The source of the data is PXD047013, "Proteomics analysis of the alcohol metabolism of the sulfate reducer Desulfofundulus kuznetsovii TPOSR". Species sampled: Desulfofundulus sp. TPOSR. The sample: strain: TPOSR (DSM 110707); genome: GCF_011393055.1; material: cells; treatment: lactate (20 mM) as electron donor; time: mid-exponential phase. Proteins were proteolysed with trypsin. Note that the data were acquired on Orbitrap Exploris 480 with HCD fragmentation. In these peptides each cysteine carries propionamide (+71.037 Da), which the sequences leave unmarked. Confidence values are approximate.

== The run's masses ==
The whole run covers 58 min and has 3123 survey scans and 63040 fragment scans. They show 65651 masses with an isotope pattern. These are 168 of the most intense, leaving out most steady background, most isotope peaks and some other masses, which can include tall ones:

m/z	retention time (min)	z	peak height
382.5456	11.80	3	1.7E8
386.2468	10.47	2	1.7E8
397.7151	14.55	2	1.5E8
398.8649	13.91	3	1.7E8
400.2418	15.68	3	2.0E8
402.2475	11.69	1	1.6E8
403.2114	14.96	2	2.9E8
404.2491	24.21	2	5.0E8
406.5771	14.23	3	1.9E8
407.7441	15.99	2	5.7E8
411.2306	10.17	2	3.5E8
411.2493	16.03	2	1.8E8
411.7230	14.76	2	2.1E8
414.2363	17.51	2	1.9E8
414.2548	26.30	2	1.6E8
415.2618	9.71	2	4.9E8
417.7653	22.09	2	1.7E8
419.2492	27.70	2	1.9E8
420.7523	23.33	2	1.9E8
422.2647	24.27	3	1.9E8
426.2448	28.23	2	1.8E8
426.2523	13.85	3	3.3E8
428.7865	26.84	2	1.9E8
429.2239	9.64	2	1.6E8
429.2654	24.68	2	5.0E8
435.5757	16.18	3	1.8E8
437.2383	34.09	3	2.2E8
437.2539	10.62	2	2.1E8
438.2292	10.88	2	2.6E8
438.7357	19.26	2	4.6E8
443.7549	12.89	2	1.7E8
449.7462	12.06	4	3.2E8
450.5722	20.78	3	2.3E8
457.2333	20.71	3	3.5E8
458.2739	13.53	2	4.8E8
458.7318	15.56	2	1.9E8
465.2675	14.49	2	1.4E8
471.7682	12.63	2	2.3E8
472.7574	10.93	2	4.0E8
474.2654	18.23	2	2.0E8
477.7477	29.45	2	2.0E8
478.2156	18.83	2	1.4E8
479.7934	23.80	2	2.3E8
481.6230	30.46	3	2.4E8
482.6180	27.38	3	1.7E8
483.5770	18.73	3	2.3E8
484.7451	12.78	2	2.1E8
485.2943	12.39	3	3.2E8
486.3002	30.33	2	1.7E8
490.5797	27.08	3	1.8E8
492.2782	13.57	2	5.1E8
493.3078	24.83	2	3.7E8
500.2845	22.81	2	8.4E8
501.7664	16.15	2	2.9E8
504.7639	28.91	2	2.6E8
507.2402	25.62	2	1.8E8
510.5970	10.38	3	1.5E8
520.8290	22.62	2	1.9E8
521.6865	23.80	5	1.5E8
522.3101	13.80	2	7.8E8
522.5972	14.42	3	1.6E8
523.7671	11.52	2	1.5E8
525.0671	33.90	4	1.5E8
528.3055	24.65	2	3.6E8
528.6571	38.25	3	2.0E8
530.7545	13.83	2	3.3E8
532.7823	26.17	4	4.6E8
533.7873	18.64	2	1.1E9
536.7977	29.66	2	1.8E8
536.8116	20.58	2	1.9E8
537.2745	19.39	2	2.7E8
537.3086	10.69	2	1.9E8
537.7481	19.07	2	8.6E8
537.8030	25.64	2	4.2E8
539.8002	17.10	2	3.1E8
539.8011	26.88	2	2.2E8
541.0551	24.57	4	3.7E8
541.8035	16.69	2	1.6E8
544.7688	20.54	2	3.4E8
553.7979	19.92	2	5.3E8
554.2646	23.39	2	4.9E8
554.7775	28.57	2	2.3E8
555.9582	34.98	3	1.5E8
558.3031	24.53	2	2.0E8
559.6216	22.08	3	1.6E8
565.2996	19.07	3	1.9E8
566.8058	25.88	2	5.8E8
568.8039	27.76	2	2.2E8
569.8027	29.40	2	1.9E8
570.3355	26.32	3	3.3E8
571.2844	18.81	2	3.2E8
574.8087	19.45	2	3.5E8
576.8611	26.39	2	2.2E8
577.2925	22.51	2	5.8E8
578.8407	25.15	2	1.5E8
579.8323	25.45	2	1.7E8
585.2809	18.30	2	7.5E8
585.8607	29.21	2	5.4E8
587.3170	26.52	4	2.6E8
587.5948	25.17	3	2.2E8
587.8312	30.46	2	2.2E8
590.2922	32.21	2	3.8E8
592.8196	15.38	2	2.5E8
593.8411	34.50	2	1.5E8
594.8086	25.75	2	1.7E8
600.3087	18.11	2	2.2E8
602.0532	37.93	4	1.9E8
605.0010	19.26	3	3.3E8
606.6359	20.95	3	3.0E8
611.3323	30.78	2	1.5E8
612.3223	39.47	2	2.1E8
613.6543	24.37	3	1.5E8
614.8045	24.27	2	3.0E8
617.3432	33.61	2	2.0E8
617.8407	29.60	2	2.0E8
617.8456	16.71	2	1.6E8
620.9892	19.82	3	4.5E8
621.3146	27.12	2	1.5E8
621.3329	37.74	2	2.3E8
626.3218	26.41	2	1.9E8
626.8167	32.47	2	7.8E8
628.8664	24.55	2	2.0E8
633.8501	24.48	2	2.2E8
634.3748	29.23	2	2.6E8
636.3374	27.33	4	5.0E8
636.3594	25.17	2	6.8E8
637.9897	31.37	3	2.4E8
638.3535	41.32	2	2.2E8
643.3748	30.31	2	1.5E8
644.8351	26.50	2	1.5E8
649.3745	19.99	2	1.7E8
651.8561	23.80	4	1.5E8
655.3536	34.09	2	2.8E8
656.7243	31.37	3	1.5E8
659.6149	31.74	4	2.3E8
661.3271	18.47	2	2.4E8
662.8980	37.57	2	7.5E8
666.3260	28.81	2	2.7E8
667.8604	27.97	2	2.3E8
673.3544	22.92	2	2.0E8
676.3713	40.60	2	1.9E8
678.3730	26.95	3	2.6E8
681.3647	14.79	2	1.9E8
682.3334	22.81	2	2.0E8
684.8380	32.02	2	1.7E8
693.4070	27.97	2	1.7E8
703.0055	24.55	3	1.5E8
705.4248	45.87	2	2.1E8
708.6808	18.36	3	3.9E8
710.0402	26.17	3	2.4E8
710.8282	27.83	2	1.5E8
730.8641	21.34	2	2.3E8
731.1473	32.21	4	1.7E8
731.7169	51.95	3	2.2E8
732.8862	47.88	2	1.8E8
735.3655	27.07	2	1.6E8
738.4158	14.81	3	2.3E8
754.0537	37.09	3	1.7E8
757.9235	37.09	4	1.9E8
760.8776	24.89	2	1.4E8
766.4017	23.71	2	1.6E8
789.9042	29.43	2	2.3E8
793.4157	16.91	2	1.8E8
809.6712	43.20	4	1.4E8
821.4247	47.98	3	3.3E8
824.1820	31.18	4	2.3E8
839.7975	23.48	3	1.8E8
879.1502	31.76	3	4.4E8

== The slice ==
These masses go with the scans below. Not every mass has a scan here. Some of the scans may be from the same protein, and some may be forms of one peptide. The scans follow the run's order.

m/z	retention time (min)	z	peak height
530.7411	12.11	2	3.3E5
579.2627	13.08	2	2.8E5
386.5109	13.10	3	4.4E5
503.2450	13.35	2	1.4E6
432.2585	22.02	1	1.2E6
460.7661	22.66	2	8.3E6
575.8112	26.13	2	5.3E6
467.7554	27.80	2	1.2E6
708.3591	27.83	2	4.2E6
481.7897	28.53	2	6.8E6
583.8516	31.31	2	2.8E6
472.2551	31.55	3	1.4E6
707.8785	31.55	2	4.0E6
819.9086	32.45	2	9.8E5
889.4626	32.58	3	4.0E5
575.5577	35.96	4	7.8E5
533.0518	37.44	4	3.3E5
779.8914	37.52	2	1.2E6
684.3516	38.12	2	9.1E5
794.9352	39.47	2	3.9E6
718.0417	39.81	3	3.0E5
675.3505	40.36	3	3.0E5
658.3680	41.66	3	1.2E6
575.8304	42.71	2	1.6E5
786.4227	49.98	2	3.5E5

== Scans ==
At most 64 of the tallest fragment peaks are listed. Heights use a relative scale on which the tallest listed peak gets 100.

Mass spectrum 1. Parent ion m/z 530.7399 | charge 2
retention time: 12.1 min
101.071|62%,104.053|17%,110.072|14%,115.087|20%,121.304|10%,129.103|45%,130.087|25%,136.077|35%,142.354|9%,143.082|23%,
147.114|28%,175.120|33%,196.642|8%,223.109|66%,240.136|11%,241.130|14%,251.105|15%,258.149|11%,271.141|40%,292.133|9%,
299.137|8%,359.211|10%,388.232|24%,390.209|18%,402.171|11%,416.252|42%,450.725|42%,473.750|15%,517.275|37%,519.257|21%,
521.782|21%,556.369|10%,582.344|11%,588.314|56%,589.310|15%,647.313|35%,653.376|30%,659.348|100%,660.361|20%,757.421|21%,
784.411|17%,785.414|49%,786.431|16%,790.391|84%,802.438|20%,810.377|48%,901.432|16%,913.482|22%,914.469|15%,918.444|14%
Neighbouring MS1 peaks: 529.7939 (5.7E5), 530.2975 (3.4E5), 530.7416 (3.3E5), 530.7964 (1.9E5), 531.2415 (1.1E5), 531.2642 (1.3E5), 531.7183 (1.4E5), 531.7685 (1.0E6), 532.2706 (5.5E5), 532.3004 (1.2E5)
Ions assigned:
* 175.12 = y1
* 390.21 = y3
* 519.26 = y4
* 647.31 = y5
* 810.38 = y6
* 251.11 = b2
* 223.11 = a2
* 101.07 = imm Q
* 136.08 = imm Y
ID: SYYQESQR, probability 85%

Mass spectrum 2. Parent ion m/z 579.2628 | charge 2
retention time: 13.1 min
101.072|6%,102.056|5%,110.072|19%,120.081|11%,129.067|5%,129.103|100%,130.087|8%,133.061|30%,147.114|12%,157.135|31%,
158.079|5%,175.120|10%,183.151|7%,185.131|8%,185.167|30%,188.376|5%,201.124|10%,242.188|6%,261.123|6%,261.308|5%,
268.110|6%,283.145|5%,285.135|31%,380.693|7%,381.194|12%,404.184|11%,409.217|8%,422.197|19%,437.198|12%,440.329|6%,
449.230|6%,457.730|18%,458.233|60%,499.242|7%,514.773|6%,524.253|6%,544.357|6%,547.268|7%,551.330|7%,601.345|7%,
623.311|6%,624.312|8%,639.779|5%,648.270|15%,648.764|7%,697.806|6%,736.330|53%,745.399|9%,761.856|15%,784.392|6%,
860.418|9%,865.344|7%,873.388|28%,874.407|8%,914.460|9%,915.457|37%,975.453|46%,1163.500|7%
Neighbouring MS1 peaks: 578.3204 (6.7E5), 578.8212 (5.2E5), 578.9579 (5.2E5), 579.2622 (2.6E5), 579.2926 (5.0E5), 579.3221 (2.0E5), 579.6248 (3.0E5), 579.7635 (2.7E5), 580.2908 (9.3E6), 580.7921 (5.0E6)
Ions assigned:
* 175.12 = y1
* 409.22 = y3
* 524.25 = y4
* 736.33 = y6
* 873.39 = y7
* 437.20 = y7++
* 285.14 = b2
* 422.20 = b3
* 404.18 = b3-H2O
* 110.07 = imm H
* 120.08 = imm F
ID: FHHPDDFSR, probability 98%

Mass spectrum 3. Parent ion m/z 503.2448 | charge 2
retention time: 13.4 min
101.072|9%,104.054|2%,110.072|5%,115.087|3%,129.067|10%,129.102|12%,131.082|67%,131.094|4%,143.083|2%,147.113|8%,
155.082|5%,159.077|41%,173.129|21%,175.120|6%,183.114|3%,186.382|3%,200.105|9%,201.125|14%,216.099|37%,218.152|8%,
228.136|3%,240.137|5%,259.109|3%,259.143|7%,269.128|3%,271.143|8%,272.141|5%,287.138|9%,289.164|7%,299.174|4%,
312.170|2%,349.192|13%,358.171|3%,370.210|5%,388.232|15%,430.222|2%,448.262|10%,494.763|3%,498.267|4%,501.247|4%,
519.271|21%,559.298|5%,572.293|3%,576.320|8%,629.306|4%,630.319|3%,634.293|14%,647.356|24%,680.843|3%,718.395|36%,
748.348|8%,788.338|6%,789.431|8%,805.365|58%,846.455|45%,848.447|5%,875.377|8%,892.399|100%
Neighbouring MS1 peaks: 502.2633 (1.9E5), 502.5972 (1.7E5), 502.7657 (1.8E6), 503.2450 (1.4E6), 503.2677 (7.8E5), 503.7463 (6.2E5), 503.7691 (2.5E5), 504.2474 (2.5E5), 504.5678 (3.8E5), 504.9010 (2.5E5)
Ions assigned:
* 175.12 = y1
* 289.16 = y2
* 388.23 = y3
* 519.27 = y4
* 634.29 = y5
* 748.35 = y6
* 805.37 = y7
* 892.40 = y8
* 201.13 = b2
* 272.14 = y2-NH3
* 788.34 = y7-NH3
* 875.38 = y8-NH3
* 183.11 = b2-H2O
* 240.14 = b3-H2O
* 173.13 = a2
* 104.05 = imm M
ID: ISGNDMVNR, probability 99%
Likely co-fragmented peptide: SAGAAAQVMAK/2 at m/z 502.77, with y1 147.11, b2 159.08, b3 216.10, y2 218.15, b4 287.14, y3 349.19, b5 358.17, y4 448.26, y5 576.32, y6 647.36, y7 718.40, y8 789.43, y9 846.46

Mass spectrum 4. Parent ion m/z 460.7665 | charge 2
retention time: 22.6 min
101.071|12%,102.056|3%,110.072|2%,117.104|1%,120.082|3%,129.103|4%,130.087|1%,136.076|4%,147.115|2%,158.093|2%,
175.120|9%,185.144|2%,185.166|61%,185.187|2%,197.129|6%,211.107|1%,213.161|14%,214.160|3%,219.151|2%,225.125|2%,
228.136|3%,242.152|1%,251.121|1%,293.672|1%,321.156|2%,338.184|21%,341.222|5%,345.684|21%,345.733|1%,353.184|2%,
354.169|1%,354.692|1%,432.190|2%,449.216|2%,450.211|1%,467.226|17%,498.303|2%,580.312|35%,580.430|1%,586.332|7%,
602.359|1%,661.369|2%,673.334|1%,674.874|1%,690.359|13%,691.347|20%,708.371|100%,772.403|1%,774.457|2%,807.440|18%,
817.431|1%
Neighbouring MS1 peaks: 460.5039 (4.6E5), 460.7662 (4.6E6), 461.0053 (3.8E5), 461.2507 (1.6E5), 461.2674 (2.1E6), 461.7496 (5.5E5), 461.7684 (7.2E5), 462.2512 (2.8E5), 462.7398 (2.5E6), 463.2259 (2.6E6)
Ions assigned:
* 175.12 = y1
* 338.18 = y2
* 467.23 = y3
* 580.31 = y4
* 708.37 = y5
* 354.69 = y5++
* 807.44 = y6
* 213.16 = b2
* 341.22 = b3
* 158.09 = y1-NH3
* 321.16 = y2-NH3
* 449.22 = y3-H2O
* 690.36 = y5-H2O
* 691.35 = y5-NH3
* 345.68 = y5-H2O++
* 185.17 = a2
* 228.14 = internal VQ
* 242.15 = internal QL
* 101.07 = imm Q
* 102.06 = imm E
* 136.08 = imm Y
ID: LVQLEYR, probability 95%

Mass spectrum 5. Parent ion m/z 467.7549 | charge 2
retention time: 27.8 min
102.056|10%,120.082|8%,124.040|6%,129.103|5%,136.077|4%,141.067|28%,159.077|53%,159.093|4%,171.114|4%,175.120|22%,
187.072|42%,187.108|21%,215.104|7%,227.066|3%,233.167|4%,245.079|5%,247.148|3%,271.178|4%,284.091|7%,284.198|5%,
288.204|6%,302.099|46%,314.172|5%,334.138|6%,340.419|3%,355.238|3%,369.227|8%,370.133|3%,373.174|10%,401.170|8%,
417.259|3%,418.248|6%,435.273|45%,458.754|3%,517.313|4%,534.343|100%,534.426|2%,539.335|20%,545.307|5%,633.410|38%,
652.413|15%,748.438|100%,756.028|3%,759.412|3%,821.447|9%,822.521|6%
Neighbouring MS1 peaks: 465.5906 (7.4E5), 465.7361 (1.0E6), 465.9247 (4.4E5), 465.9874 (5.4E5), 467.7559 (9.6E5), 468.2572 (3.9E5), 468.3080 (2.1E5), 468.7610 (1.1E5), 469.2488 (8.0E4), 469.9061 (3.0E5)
Ions assigned:
* 175.12 = y1
* 288.20 = y2
* 435.27 = y3
* 534.34 = y4
* 633.41 = y5
* 748.44 = y6
* 187.07 = b2
* 302.10 = b3
* 401.17 = b4
* 271.18 = y2-NH3
* 417.26 = y3-H2O
* 418.25 = y3-NH3
* 517.31 = y4-NH3
* 284.09 = b3-H2O
* 159.08 = a2
* 373.17 = a4
* 458.75 = prec-H2O++
* 187.11 = internal DV-CO
* 215.10 = internal DV
* 227.07 = internal ED-H2O
* 245.08 = internal ED
* 314.17 = internal DVV
* 102.06 = imm E
* 120.08 = imm F
ID: GEDVVFLR, probability 99%

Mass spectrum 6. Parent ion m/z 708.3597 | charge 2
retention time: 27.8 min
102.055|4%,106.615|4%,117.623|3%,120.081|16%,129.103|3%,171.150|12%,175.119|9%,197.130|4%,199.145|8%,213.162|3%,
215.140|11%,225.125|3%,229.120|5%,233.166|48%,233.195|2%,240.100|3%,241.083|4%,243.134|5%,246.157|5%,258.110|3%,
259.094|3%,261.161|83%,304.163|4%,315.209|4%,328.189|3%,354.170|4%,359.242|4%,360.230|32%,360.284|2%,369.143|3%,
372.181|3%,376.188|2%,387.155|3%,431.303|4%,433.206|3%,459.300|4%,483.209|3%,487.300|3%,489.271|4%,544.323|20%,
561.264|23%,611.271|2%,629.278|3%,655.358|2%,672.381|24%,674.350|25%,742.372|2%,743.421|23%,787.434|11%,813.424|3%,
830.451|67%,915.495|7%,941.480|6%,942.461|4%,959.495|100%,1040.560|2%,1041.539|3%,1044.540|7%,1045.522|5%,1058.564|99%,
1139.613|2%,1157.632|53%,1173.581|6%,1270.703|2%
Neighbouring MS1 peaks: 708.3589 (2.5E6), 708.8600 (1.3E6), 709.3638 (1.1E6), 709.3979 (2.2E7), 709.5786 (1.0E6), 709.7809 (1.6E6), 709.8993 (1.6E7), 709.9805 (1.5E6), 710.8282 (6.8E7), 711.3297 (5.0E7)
Ions assigned:
* 175.12 = y1
* 304.16 = y2
* 433.21 = y3
* 561.26 = y5
* 674.35 = y6
* 787.43 = y7
* 915.50 = y8
* 1044.54 = y9
* 1173.58 = y10
* 243.13 = b2
* 372.18 = b3
* 629.28 = b5
* 742.37 = b6
* 225.13 = b2-H2O
* 354.17 = b3-H2O
* 483.21 = b4-H2O
* 611.27 = b5-H2O
* 102.06 = a1
* 215.14 = a2
ID: ELEEQILGAEER, probability 99%

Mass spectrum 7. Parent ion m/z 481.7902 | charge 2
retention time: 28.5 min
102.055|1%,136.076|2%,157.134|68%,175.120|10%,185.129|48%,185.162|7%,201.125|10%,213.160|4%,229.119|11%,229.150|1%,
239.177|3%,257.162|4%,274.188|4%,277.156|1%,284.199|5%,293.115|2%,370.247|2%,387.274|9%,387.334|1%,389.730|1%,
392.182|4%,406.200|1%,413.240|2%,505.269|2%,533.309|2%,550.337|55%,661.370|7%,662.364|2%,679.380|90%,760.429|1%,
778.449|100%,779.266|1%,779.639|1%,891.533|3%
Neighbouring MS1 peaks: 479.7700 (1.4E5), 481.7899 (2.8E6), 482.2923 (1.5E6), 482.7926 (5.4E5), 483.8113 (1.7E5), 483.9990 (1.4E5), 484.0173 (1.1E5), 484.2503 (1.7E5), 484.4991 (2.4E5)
Ions assigned:
* 175.12 = y1
* 274.19 = y2
* 387.27 = y3
* 550.34 = y4
* 679.38 = y5
* 778.45 = y6
* 389.73 = y6++
* 891.53 = y7
* 185.13 = b2
* 284.20 = b3
* 413.24 = b4
* 257.16 = y2-NH3
* 370.25 = y3-NH3
* 533.31 = y4-NH3
* 661.37 = y5-H2O
* 157.13 = a2
* 201.13 = internal VE-CO
* 213.16 = internal LV
* 229.12 = internal VE
* 277.16 = internal YI
* 293.12 = internal EY
* 392.18 = internal VEY
* 406.20 = internal EYI
* 505.27 = internal LVEY
* 102.06 = imm E
* 136.08 = imm Y
ID: ALVEYIVR, probability 99%

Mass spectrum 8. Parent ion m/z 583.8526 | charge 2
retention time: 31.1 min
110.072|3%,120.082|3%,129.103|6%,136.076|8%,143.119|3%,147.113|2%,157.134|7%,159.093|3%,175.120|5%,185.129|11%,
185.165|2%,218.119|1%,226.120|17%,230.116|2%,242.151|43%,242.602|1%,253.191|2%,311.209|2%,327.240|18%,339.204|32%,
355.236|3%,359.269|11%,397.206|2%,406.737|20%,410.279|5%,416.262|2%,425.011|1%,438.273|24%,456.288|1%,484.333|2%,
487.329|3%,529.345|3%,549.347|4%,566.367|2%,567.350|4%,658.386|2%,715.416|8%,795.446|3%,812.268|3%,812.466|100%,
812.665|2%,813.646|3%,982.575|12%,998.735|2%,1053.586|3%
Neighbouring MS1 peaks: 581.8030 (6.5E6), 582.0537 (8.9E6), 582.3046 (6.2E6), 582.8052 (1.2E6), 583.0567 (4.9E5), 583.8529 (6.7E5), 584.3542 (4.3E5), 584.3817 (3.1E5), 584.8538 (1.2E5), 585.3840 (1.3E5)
Ions assigned:
* 175.12 = y1
* 416.26 = y3
* 529.35 = y4
* 658.39 = y5
* 715.42 = y6
* 812.47 = y7
* 406.74 = y7++
* 982.58 = y9
* 185.13 = b2
* 242.15 = b3
* 355.24 = b4
* 795.45 = y7-NH3
* 157.13 = a2
* 327.24 = a4
* 339.20 = internal AGLP
ID: LAGLPGEILQR, probability 99%

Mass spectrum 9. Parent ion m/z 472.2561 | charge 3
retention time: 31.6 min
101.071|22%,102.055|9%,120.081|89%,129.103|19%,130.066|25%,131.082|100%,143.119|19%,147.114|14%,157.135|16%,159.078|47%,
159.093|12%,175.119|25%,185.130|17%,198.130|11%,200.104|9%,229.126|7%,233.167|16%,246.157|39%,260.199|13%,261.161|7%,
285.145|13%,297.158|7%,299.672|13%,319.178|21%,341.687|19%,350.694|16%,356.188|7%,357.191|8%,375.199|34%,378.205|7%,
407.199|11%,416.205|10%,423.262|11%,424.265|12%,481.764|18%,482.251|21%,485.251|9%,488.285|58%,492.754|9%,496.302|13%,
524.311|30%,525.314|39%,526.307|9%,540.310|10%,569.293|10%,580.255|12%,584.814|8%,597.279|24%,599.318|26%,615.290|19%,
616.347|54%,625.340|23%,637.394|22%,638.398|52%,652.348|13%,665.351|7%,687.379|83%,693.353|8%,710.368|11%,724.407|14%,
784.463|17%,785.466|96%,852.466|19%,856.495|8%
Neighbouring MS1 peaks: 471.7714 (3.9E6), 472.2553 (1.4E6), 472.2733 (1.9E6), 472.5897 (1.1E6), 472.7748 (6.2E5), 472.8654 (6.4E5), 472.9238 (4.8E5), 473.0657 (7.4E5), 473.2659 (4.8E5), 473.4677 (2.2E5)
Ions assigned:
* 175.12 = y1
* 246.16 = y2
* 375.20 = y3
* 488.29 = y4
* 616.35 = y5
* 687.38 = y6
* 615.29 = b5
* 357.19 = y3-H2O
* 599.32 = y5-NH3
* 299.67 = y5-H2O++
* 297.16 = b3-H2O
* 597.28 = b5-H2O
* 710.37 = b6-H2O
* 102.06 = a1
* 159.08 = a2
* 485.25 = internal NWLA
* 101.07 = imm Q
* 159.09 = imm W
ID: EGKNWLAQLEAR, probability 99%

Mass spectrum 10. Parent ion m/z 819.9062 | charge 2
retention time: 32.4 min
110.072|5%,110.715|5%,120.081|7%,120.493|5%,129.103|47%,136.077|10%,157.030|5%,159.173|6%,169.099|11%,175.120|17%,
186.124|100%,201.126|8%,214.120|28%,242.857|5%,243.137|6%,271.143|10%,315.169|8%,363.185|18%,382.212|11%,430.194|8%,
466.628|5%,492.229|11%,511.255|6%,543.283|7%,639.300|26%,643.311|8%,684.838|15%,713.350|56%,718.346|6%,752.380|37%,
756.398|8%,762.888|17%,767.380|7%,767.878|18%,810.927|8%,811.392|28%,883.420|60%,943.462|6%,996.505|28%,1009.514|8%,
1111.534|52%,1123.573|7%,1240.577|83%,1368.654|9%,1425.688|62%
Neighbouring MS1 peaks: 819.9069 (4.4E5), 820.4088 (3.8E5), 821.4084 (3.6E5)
Ions assigned:
* 175.12 = y1
* 363.19 = y3
* 492.23 = y4
* 639.30 = y5
* 752.38 = y6
* 883.42 = y7
* 996.51 = y8
* 1111.53 = y9
* 1240.58 = y10
* 1368.65 = y11
* 684.84 = y11++
* 1425.69 = y12
* 713.35 = y12++
* 762.89 = y13++
* 214.12 = b2
* 271.14 = b3
* 643.31 = b6
* 756.40 = b7
* 382.21 = b4-NH3
* 511.26 = b5-NH3
* 186.12 = a2
* 811.39 = prec-NH3++
* 315.17 = internal GKE
* 430.19 = internal GKED
* 120.08 = imm F
ID: NVGKEDIMLFEGMR, probability 99%

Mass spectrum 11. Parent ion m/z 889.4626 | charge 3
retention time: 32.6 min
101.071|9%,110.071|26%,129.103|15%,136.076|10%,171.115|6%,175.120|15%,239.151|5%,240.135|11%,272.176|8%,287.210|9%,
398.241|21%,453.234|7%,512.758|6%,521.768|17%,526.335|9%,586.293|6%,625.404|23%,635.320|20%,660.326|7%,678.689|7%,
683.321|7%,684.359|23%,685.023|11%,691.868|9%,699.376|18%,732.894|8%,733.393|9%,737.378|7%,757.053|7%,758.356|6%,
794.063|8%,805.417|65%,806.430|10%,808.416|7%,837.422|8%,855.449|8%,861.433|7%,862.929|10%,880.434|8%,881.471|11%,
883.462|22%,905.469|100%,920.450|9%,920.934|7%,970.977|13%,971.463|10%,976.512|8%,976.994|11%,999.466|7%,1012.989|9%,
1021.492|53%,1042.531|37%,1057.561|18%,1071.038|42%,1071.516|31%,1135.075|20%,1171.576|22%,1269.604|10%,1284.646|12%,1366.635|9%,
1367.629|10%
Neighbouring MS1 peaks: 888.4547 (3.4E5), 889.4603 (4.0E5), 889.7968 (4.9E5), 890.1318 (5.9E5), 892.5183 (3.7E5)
Ions assigned:
* 175.12 = y1
* 737.38 = y6
* 808.42 = y7
* 905.47 = y8
* 453.23 = y8++
* 1042.53 = y9
* 521.77 = y9++
* 1171.58 = y10
* 586.29 = y10++
* 1284.65 = y11
* 699.38 = y12++
* 805.42 = y14++
* 862.93 = y15++
* 920.45 = y16++
* 970.98 = y17++
* 1021.49 = y18++
* 1071.04 = y19++
* 1135.08 = y20++
* 398.24 = b4
* 526.34 = b5
* 625.40 = b6
* 1057.56 = b10
* 635.32 = b12++
* 691.87 = b13++
* 881.47 = b16++
* 1012.99 = y18-NH3++
* 129.10 = a2
* 883.46 = prec-H2O+++
* 171.12 = internal GL
* 660.33 = internal PANVFM
* 101.07 = imm Q
* 110.07 = imm H
ID: VGLQKVTTDDPDILEHPANVFMAR, probability 99%

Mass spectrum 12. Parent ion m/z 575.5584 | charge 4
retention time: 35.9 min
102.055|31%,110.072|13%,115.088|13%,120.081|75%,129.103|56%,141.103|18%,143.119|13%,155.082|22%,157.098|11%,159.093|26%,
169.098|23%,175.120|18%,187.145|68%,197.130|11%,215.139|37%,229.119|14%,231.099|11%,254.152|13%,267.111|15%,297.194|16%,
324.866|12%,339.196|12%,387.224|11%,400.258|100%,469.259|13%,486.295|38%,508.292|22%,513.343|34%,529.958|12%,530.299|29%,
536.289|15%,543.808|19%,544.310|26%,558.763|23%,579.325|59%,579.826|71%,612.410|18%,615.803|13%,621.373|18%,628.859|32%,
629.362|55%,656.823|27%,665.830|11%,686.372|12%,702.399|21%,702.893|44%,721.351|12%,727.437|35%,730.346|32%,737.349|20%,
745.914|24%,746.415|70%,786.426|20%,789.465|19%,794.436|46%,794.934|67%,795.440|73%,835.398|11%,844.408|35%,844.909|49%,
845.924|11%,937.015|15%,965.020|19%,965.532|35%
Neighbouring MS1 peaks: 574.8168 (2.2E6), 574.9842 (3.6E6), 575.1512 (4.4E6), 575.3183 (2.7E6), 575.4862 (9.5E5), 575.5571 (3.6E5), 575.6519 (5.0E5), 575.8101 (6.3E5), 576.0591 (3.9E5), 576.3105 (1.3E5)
Ions assigned:
* 400.26 = y4
* 513.34 = y5
* 612.41 = y6
* 727.44 = y7
* 215.14 = b2
* 558.76 = b9++
* 665.83 = b11++
* 730.35 = b12++
* 844.41 = b14++
* 129.10 = y1-H2O
* 197.13 = b2-H2O
* 656.82 = b11-H2O++
* 721.35 = b12-H2O++
* 835.40 = b14-H2O++
* 187.15 = a2
* 254.15 = internal PGV
* 102.06 = imm E
* 110.07 = imm H
* 120.08 = imm F
* 844.91 = b14++ isotope
ID: TLFSTHYHELTELDVLPGVK, probability 90%

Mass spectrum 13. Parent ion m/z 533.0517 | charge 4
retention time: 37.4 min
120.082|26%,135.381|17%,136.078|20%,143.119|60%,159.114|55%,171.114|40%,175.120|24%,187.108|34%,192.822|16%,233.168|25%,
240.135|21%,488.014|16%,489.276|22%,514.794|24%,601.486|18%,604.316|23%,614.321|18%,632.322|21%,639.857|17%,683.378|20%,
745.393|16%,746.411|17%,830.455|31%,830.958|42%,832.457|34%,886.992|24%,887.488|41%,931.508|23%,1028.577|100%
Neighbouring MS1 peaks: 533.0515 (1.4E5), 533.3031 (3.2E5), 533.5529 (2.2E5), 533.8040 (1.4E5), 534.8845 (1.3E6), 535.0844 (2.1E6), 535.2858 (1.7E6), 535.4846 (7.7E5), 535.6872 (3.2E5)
Ions assigned:
* 175.12 = y1
* 489.28 = y4
* 832.46 = y7
* 931.51 = y8
* 1028.58 = y9
* 514.79 = y9++
* 639.86 = y11++
* 683.38 = y12++
* 830.46 = y14++
* 886.99 = y15++
* 171.11 = b2
* 240.14 = b3-H2O
* 746.41 = b7-H2O
* 143.12 = a2
* 159.11 = internal SV-CO
* 187.11 = internal SV
* 120.08 = imm F
* 830.96 = y14++ isotope
* 887.49 = y15++ isotope
ID: VASVLFFSHLPVTELEGKR, probability 99%

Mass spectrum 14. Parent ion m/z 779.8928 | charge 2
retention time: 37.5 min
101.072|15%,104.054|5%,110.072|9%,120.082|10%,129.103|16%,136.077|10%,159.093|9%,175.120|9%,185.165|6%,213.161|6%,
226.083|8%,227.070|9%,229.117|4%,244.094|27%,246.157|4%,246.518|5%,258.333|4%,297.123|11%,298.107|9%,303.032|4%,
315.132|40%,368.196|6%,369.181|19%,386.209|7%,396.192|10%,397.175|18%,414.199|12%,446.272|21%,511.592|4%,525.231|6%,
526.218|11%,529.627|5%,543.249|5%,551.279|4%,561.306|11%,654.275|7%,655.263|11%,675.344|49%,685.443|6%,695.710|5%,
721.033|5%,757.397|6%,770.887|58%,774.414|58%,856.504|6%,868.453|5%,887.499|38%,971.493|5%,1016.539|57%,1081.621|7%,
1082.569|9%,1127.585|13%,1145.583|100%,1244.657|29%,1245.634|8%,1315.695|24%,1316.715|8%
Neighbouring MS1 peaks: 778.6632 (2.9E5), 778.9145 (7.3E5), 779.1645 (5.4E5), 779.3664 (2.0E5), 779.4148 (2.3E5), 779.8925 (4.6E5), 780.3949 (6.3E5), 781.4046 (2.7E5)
Ions assigned:
* 175.12 = y1
* 246.16 = y2
* 446.27 = y4
* 561.31 = y5
* 675.34 = y6
* 774.41 = y7
* 887.50 = y8
* 1016.54 = y9
* 1145.58 = y10
* 1244.66 = y11
* 1315.70 = y12
* 244.09 = b2
* 315.13 = b3
* 414.20 = b4
* 543.25 = b5
* 757.40 = y7-NH3
* 1127.59 = y10-H2O
* 226.08 = b2-H2O
* 227.07 = b2-NH3
* 297.12 = b3-H2O
* 298.11 = b3-NH3
* 396.19 = b4-H2O
* 397.18 = b4-NH3
* 525.23 = b5-H2O
* 526.22 = b5-NH3
* 654.28 = b6-H2O
* 655.26 = b6-NH3
* 101.07 = a1
* 386.21 = a4
* 770.89 = prec-H2O++
* 185.17 = internal LV-CO
* 213.16 = internal LV
ID: QDAVEELVNDSLAR, probability 99%

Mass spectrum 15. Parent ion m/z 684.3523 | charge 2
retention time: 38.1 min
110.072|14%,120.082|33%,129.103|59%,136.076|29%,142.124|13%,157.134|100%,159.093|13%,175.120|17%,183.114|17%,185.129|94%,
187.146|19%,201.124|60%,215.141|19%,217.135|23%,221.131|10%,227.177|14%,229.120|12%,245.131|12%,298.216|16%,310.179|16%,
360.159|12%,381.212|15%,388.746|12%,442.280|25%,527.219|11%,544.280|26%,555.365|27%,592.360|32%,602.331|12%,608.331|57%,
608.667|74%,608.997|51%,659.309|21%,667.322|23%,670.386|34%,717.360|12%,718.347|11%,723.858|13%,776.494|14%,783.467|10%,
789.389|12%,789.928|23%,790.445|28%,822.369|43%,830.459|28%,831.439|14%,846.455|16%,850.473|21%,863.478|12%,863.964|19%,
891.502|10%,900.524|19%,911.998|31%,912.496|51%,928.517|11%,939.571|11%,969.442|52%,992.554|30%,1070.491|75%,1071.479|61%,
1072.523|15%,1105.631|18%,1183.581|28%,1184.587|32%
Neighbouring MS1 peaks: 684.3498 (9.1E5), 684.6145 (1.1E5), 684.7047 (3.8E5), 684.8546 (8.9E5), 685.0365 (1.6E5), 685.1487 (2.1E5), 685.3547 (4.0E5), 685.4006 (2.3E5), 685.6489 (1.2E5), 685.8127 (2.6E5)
Ions assigned:
* 310.18 = y2
* 381.21 = y3
* 544.28 = y4
* 659.31 = y5
* 822.37 = y6
* 969.44 = y7
* 1070.49 = y8
* 1183.58 = y9
* 185.13 = b2
* 298.22 = b3
* 129.10 = y1-H2O
* 157.13 = a2
* 527.22 = internal TFYD
* 120.08 = imm F
* 136.08 = imm Y
* 1184.59 = y9 isotope
ID: ALLTFYDYAYK, probability 99%

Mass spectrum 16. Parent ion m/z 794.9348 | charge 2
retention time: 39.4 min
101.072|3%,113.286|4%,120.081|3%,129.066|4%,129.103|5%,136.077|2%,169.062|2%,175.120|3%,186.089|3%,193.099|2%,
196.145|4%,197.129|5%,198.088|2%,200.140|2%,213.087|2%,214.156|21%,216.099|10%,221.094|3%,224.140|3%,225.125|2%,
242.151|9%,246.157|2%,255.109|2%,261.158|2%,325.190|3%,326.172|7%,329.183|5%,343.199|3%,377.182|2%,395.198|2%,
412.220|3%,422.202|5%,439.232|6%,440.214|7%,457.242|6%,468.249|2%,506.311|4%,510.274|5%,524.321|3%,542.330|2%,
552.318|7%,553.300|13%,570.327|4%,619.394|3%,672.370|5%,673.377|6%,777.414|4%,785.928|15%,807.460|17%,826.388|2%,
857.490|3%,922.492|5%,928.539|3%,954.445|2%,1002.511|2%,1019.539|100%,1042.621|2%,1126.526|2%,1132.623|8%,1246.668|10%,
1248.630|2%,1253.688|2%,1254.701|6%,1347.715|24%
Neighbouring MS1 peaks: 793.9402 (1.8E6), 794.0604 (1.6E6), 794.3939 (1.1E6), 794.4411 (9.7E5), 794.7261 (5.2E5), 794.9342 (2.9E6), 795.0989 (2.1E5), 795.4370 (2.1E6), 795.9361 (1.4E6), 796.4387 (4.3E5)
Ions assigned:
* 175.12 = y1
* 246.16 = y2
* 506.31 = y4
* 619.39 = y5
* 807.46 = y7
* 922.49 = y8
* 1019.54 = y9
* 510.27 = y9++
* 1132.62 = y10
* 1246.67 = y11
* 1347.72 = y12
* 242.15 = b2
* 343.20 = b3
* 457.24 = b4
* 570.33 = b5
* 1002.51 = y9-NH3
* 224.14 = b2-H2O
* 225.13 = b2-NH3
* 325.19 = b3-H2O
* 326.17 = b3-NH3
* 439.23 = b4-H2O
* 440.21 = b4-NH3
* 552.32 = b5-H2O
* 553.30 = b5-NH3
* 101.07 = a1
* 214.16 = a2
* 542.33 = a5
* 785.93 = prec-H2O++
* 198.09 = internal TN-H2O
* 213.09 = internal PD
* 216.10 = internal TN
* 329.18 = internal ITN
* 120.08 = imm F
ID: QITNLPDGMIFIAR, probability 99%

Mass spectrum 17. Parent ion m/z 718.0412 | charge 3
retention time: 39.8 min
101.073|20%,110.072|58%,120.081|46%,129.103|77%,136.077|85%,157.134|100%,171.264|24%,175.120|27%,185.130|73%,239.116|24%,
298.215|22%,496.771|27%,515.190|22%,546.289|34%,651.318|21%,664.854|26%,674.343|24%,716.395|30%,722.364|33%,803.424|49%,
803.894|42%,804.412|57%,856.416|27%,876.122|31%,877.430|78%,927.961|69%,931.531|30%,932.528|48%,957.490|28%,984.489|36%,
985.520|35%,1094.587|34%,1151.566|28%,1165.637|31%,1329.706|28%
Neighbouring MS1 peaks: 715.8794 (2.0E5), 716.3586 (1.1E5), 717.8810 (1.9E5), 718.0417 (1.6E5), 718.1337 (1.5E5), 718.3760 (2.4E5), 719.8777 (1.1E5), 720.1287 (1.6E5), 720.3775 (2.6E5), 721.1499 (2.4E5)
Relative to scan 15, this peptide measures about 784.41 Da heavier. Recurring here: that scan's b2 and b3. Moved by the same mass: scan 15's y2 to 1094.59 (y9 here), y3 to 1165.64 (y10 here).
Ions assigned:
* 175.12 = y1
* 546.29 = y4
* 716.40 = y6
* 803.42 = y7
* 931.53 = y8
* 1094.59 = y9
* 1165.64 = y10
* 664.85 = y11++
* 722.36 = y12++
* 803.89 = y13++
* 877.43 = y14++
* 927.96 = y15++
* 984.49 = y16++
* 185.13 = b2
* 298.22 = b3
* 157.13 = a2
* 120.08 = imm F
* 136.08 = imm Y
ID: ALLTFYDYAYKSGIIEER, probability 99%

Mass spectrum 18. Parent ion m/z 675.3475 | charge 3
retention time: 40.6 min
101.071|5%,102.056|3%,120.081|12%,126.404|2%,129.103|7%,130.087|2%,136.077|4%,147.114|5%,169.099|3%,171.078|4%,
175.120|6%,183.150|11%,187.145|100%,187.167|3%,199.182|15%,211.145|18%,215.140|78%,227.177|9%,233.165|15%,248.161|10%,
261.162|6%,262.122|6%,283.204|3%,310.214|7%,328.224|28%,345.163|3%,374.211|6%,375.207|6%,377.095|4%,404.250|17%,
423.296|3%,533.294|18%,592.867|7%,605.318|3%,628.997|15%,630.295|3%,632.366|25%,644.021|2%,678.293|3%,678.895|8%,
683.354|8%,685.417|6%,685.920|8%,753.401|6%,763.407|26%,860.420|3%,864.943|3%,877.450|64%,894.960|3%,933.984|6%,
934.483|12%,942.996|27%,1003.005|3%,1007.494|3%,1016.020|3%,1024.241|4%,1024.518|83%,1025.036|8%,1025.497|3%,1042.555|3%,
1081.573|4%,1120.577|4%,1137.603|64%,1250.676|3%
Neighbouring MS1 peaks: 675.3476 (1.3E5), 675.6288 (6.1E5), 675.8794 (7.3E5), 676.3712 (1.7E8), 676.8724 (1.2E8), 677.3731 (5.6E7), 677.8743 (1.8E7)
Ions assigned: none made
ID: not identified

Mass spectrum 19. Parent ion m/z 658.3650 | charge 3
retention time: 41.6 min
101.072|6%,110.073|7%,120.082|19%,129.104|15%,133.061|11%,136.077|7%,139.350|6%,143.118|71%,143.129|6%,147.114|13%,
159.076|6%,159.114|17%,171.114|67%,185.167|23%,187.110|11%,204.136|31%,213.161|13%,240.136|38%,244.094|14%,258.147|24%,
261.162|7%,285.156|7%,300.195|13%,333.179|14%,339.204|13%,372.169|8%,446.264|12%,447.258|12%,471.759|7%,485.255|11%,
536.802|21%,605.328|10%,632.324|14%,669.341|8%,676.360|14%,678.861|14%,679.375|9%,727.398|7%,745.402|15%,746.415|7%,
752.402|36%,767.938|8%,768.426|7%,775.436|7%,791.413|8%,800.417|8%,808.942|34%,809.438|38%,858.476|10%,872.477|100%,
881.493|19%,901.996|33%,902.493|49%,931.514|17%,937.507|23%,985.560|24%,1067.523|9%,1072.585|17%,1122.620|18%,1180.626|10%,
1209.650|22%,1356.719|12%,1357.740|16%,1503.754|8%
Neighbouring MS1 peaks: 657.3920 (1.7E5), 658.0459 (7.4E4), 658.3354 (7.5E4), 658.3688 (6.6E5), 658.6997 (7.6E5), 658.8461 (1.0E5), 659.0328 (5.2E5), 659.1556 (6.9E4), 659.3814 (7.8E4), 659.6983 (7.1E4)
Compared with scan 13, the neutral mass is about 156.10 Da lighter. The peaks in common include that scan's b2. Moved by the same mass, divided by the ion's charge: that scan's y4 to 333.18 (y3 here), y7 to 676.36 (y6 here), y9 to 872.48 (y8 here), y12++ to 605.33 (y11++ here), y14++ to 752.40 (y13++ here).
Ions assigned:
* 147.11 = y1
* 204.14 = y2
* 333.18 = y3
* 446.26 = y4
* 676.36 = y6
* 872.48 = y8
* 985.56 = y9
* 1122.62 = y10
* 1209.65 = y11
* 605.33 = y11++
* 1356.72 = y12
* 678.86 = y12++
* 752.40 = y13++
* 808.94 = y14++
* 858.48 = y15++
* 902.00 = y16++
* 937.51 = y17++
* 171.11 = b2
* 258.15 = b3
* 129.10 = y1-H2O
* 187.11 = y2-NH3
* 800.42 = y14-NH3++
* 240.14 = b3-H2O
* 339.20 = b4-H2O
* 143.12 = a2
* 159.08 = internal AS
* 185.17 = internal VL-CO
* 213.16 = internal VL
* 261.16 = internal LF
* 300.20 = internal SVL
* 372.17 = internal FSH
* 485.26 = internal FSHL
* 110.07 = imm H
* 120.08 = imm F
* 809.44 = y14++ isotope
* 902.49 = y16++ isotope
ID: VASVLFFSHLPVTELEGK, probability 99%

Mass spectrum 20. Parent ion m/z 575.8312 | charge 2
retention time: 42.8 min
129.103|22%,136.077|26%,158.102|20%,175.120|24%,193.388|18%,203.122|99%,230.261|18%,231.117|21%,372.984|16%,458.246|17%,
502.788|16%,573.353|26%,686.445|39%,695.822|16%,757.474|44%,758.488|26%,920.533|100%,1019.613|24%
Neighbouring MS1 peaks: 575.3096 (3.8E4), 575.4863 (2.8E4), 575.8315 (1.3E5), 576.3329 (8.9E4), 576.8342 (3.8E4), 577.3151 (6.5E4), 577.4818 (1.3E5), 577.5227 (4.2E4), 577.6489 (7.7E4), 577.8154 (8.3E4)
Ions assigned:
* 175.12 = y1
* 573.35 = y4
* 686.45 = y5
* 757.47 = y6
* 920.53 = y7
* 1019.61 = y8
* 231.12 = b2
* 203.12 = a2
* 136.08 = imm Y
ID: MVYALWVIR, probability 99%

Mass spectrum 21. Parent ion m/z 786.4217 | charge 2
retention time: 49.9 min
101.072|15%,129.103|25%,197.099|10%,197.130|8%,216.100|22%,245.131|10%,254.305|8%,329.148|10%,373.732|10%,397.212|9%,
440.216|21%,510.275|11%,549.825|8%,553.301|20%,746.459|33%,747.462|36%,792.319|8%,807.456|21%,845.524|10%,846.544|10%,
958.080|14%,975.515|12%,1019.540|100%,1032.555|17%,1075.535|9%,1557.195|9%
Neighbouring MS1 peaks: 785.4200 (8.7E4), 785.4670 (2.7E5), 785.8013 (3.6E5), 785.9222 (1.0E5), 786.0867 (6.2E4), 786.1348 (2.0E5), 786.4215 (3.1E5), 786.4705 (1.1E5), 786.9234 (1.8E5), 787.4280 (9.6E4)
Relative to scan 16, the neutral mass is about 17.03 Da lighter. Shared peaks include that scan's y7, y9 and y9++. Shifted by that mass: that scan's b4 to 440.22, b5 to 553.30.
Ions assigned:
* 807.46 = y7
* 1019.54 = y9
* 510.28 = y9++
* 440.22 = b4
* 553.30 = b5
* 197.13 = a2
* 101.07 = imm Q
ID: [Gln->pyro-Glu]-QITNLPDGMIFIAR, probability 60%

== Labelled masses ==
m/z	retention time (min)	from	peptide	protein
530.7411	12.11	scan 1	SYYQESQR	Diguanylate cyclase (GGDEF) domain-containing protein (A0A1M6EIT5)
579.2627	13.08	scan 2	FHHPDDFSR	Acetoin utilization protein AcuA (A0A1M6KQP6)
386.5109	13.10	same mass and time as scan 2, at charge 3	FHHPDDFSR	Acetoin utilization protein AcuA (A0A1M6KQP6)
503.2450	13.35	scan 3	ISGNDMVNR	Aldehyde ferredoxin oxidoreductase (A0A6N7ILA7)
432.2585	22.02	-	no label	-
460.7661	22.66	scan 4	LVQLEYR	mutS
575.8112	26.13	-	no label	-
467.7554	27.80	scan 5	GEDVVFLR	mutS
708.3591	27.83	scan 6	ELEEQILGAEER	mutS
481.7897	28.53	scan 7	ALVEYIVR	mutS
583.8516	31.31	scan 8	LAGLPGEILQR	mutS
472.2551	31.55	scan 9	EGKNWLAQLEAR	mutS
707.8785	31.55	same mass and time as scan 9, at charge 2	EGKNWLAQLEAR	mutS
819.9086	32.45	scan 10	NVGKEDIMLFEGMR	Acetoin utilization protein AcuA (A0A1M6KQP6)
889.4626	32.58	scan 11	VGLQKVTTDDPDILEHPANVFMAR	Acetoin utilization protein AcuA (A0A1M6KQP6)
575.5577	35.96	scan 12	TLFSTHYHELTELDVLPGVK	mutS
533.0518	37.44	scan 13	VASVLFFSHLPVTELEGKR	mqnA
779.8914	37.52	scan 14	QDAVEELVNDSLAR	mutS
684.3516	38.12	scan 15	ALLTFYDYAYK	mqnA
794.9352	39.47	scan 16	QITNLPDGMIFIAR	Acetoin utilization protein AcuA (A0A1M6KQP6)
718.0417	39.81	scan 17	ALLTFYDYAYKSGIIEER	mqnA
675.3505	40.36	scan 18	no label	-
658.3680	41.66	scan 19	VASVLFFSHLPVTELEGK	mqnA
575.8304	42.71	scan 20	MVYALWVIR	mqnA
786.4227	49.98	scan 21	[Gln->pyro-Glu]-QITNLPDGMIFIAR (uncertain)	Acetoin utilization protein AcuA (A0A1M6KQP6), if the peptide is right

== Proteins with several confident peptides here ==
- Scans 2, 10, 11 and 16: 4 peptides of Acetoin utilization protein AcuA (SAMN02745219_02947, A0A1M6KQP6, Desulfofundulus thermosubterraneus). These scans cover residues 54-67, 78-86, 161-184 and 188-201 of its 213 residues. Scan 21 may belong here too.
- Scans 4, 5, 6, 7, 8, 9, 12 and 14: 8 peptides of DNA mismatch repair protein MutS (mutS, A0A1M6BMV7, Desulfofundulus thermosubterraneus). These scans cover residues 323-336, 443-454, 509-527, 712-719, 725-744, 754-761 and 779-789 of its 868 residues.
- Scans 13, 15, 17, 19 and 20: 5 peptides of Chorismate dehydratase (mqnA, A0A1M6J657, Desulfofundulus thermosubterraneus). These scans cover residues 80-98, 181-189 and 254-271 of its 284 residues.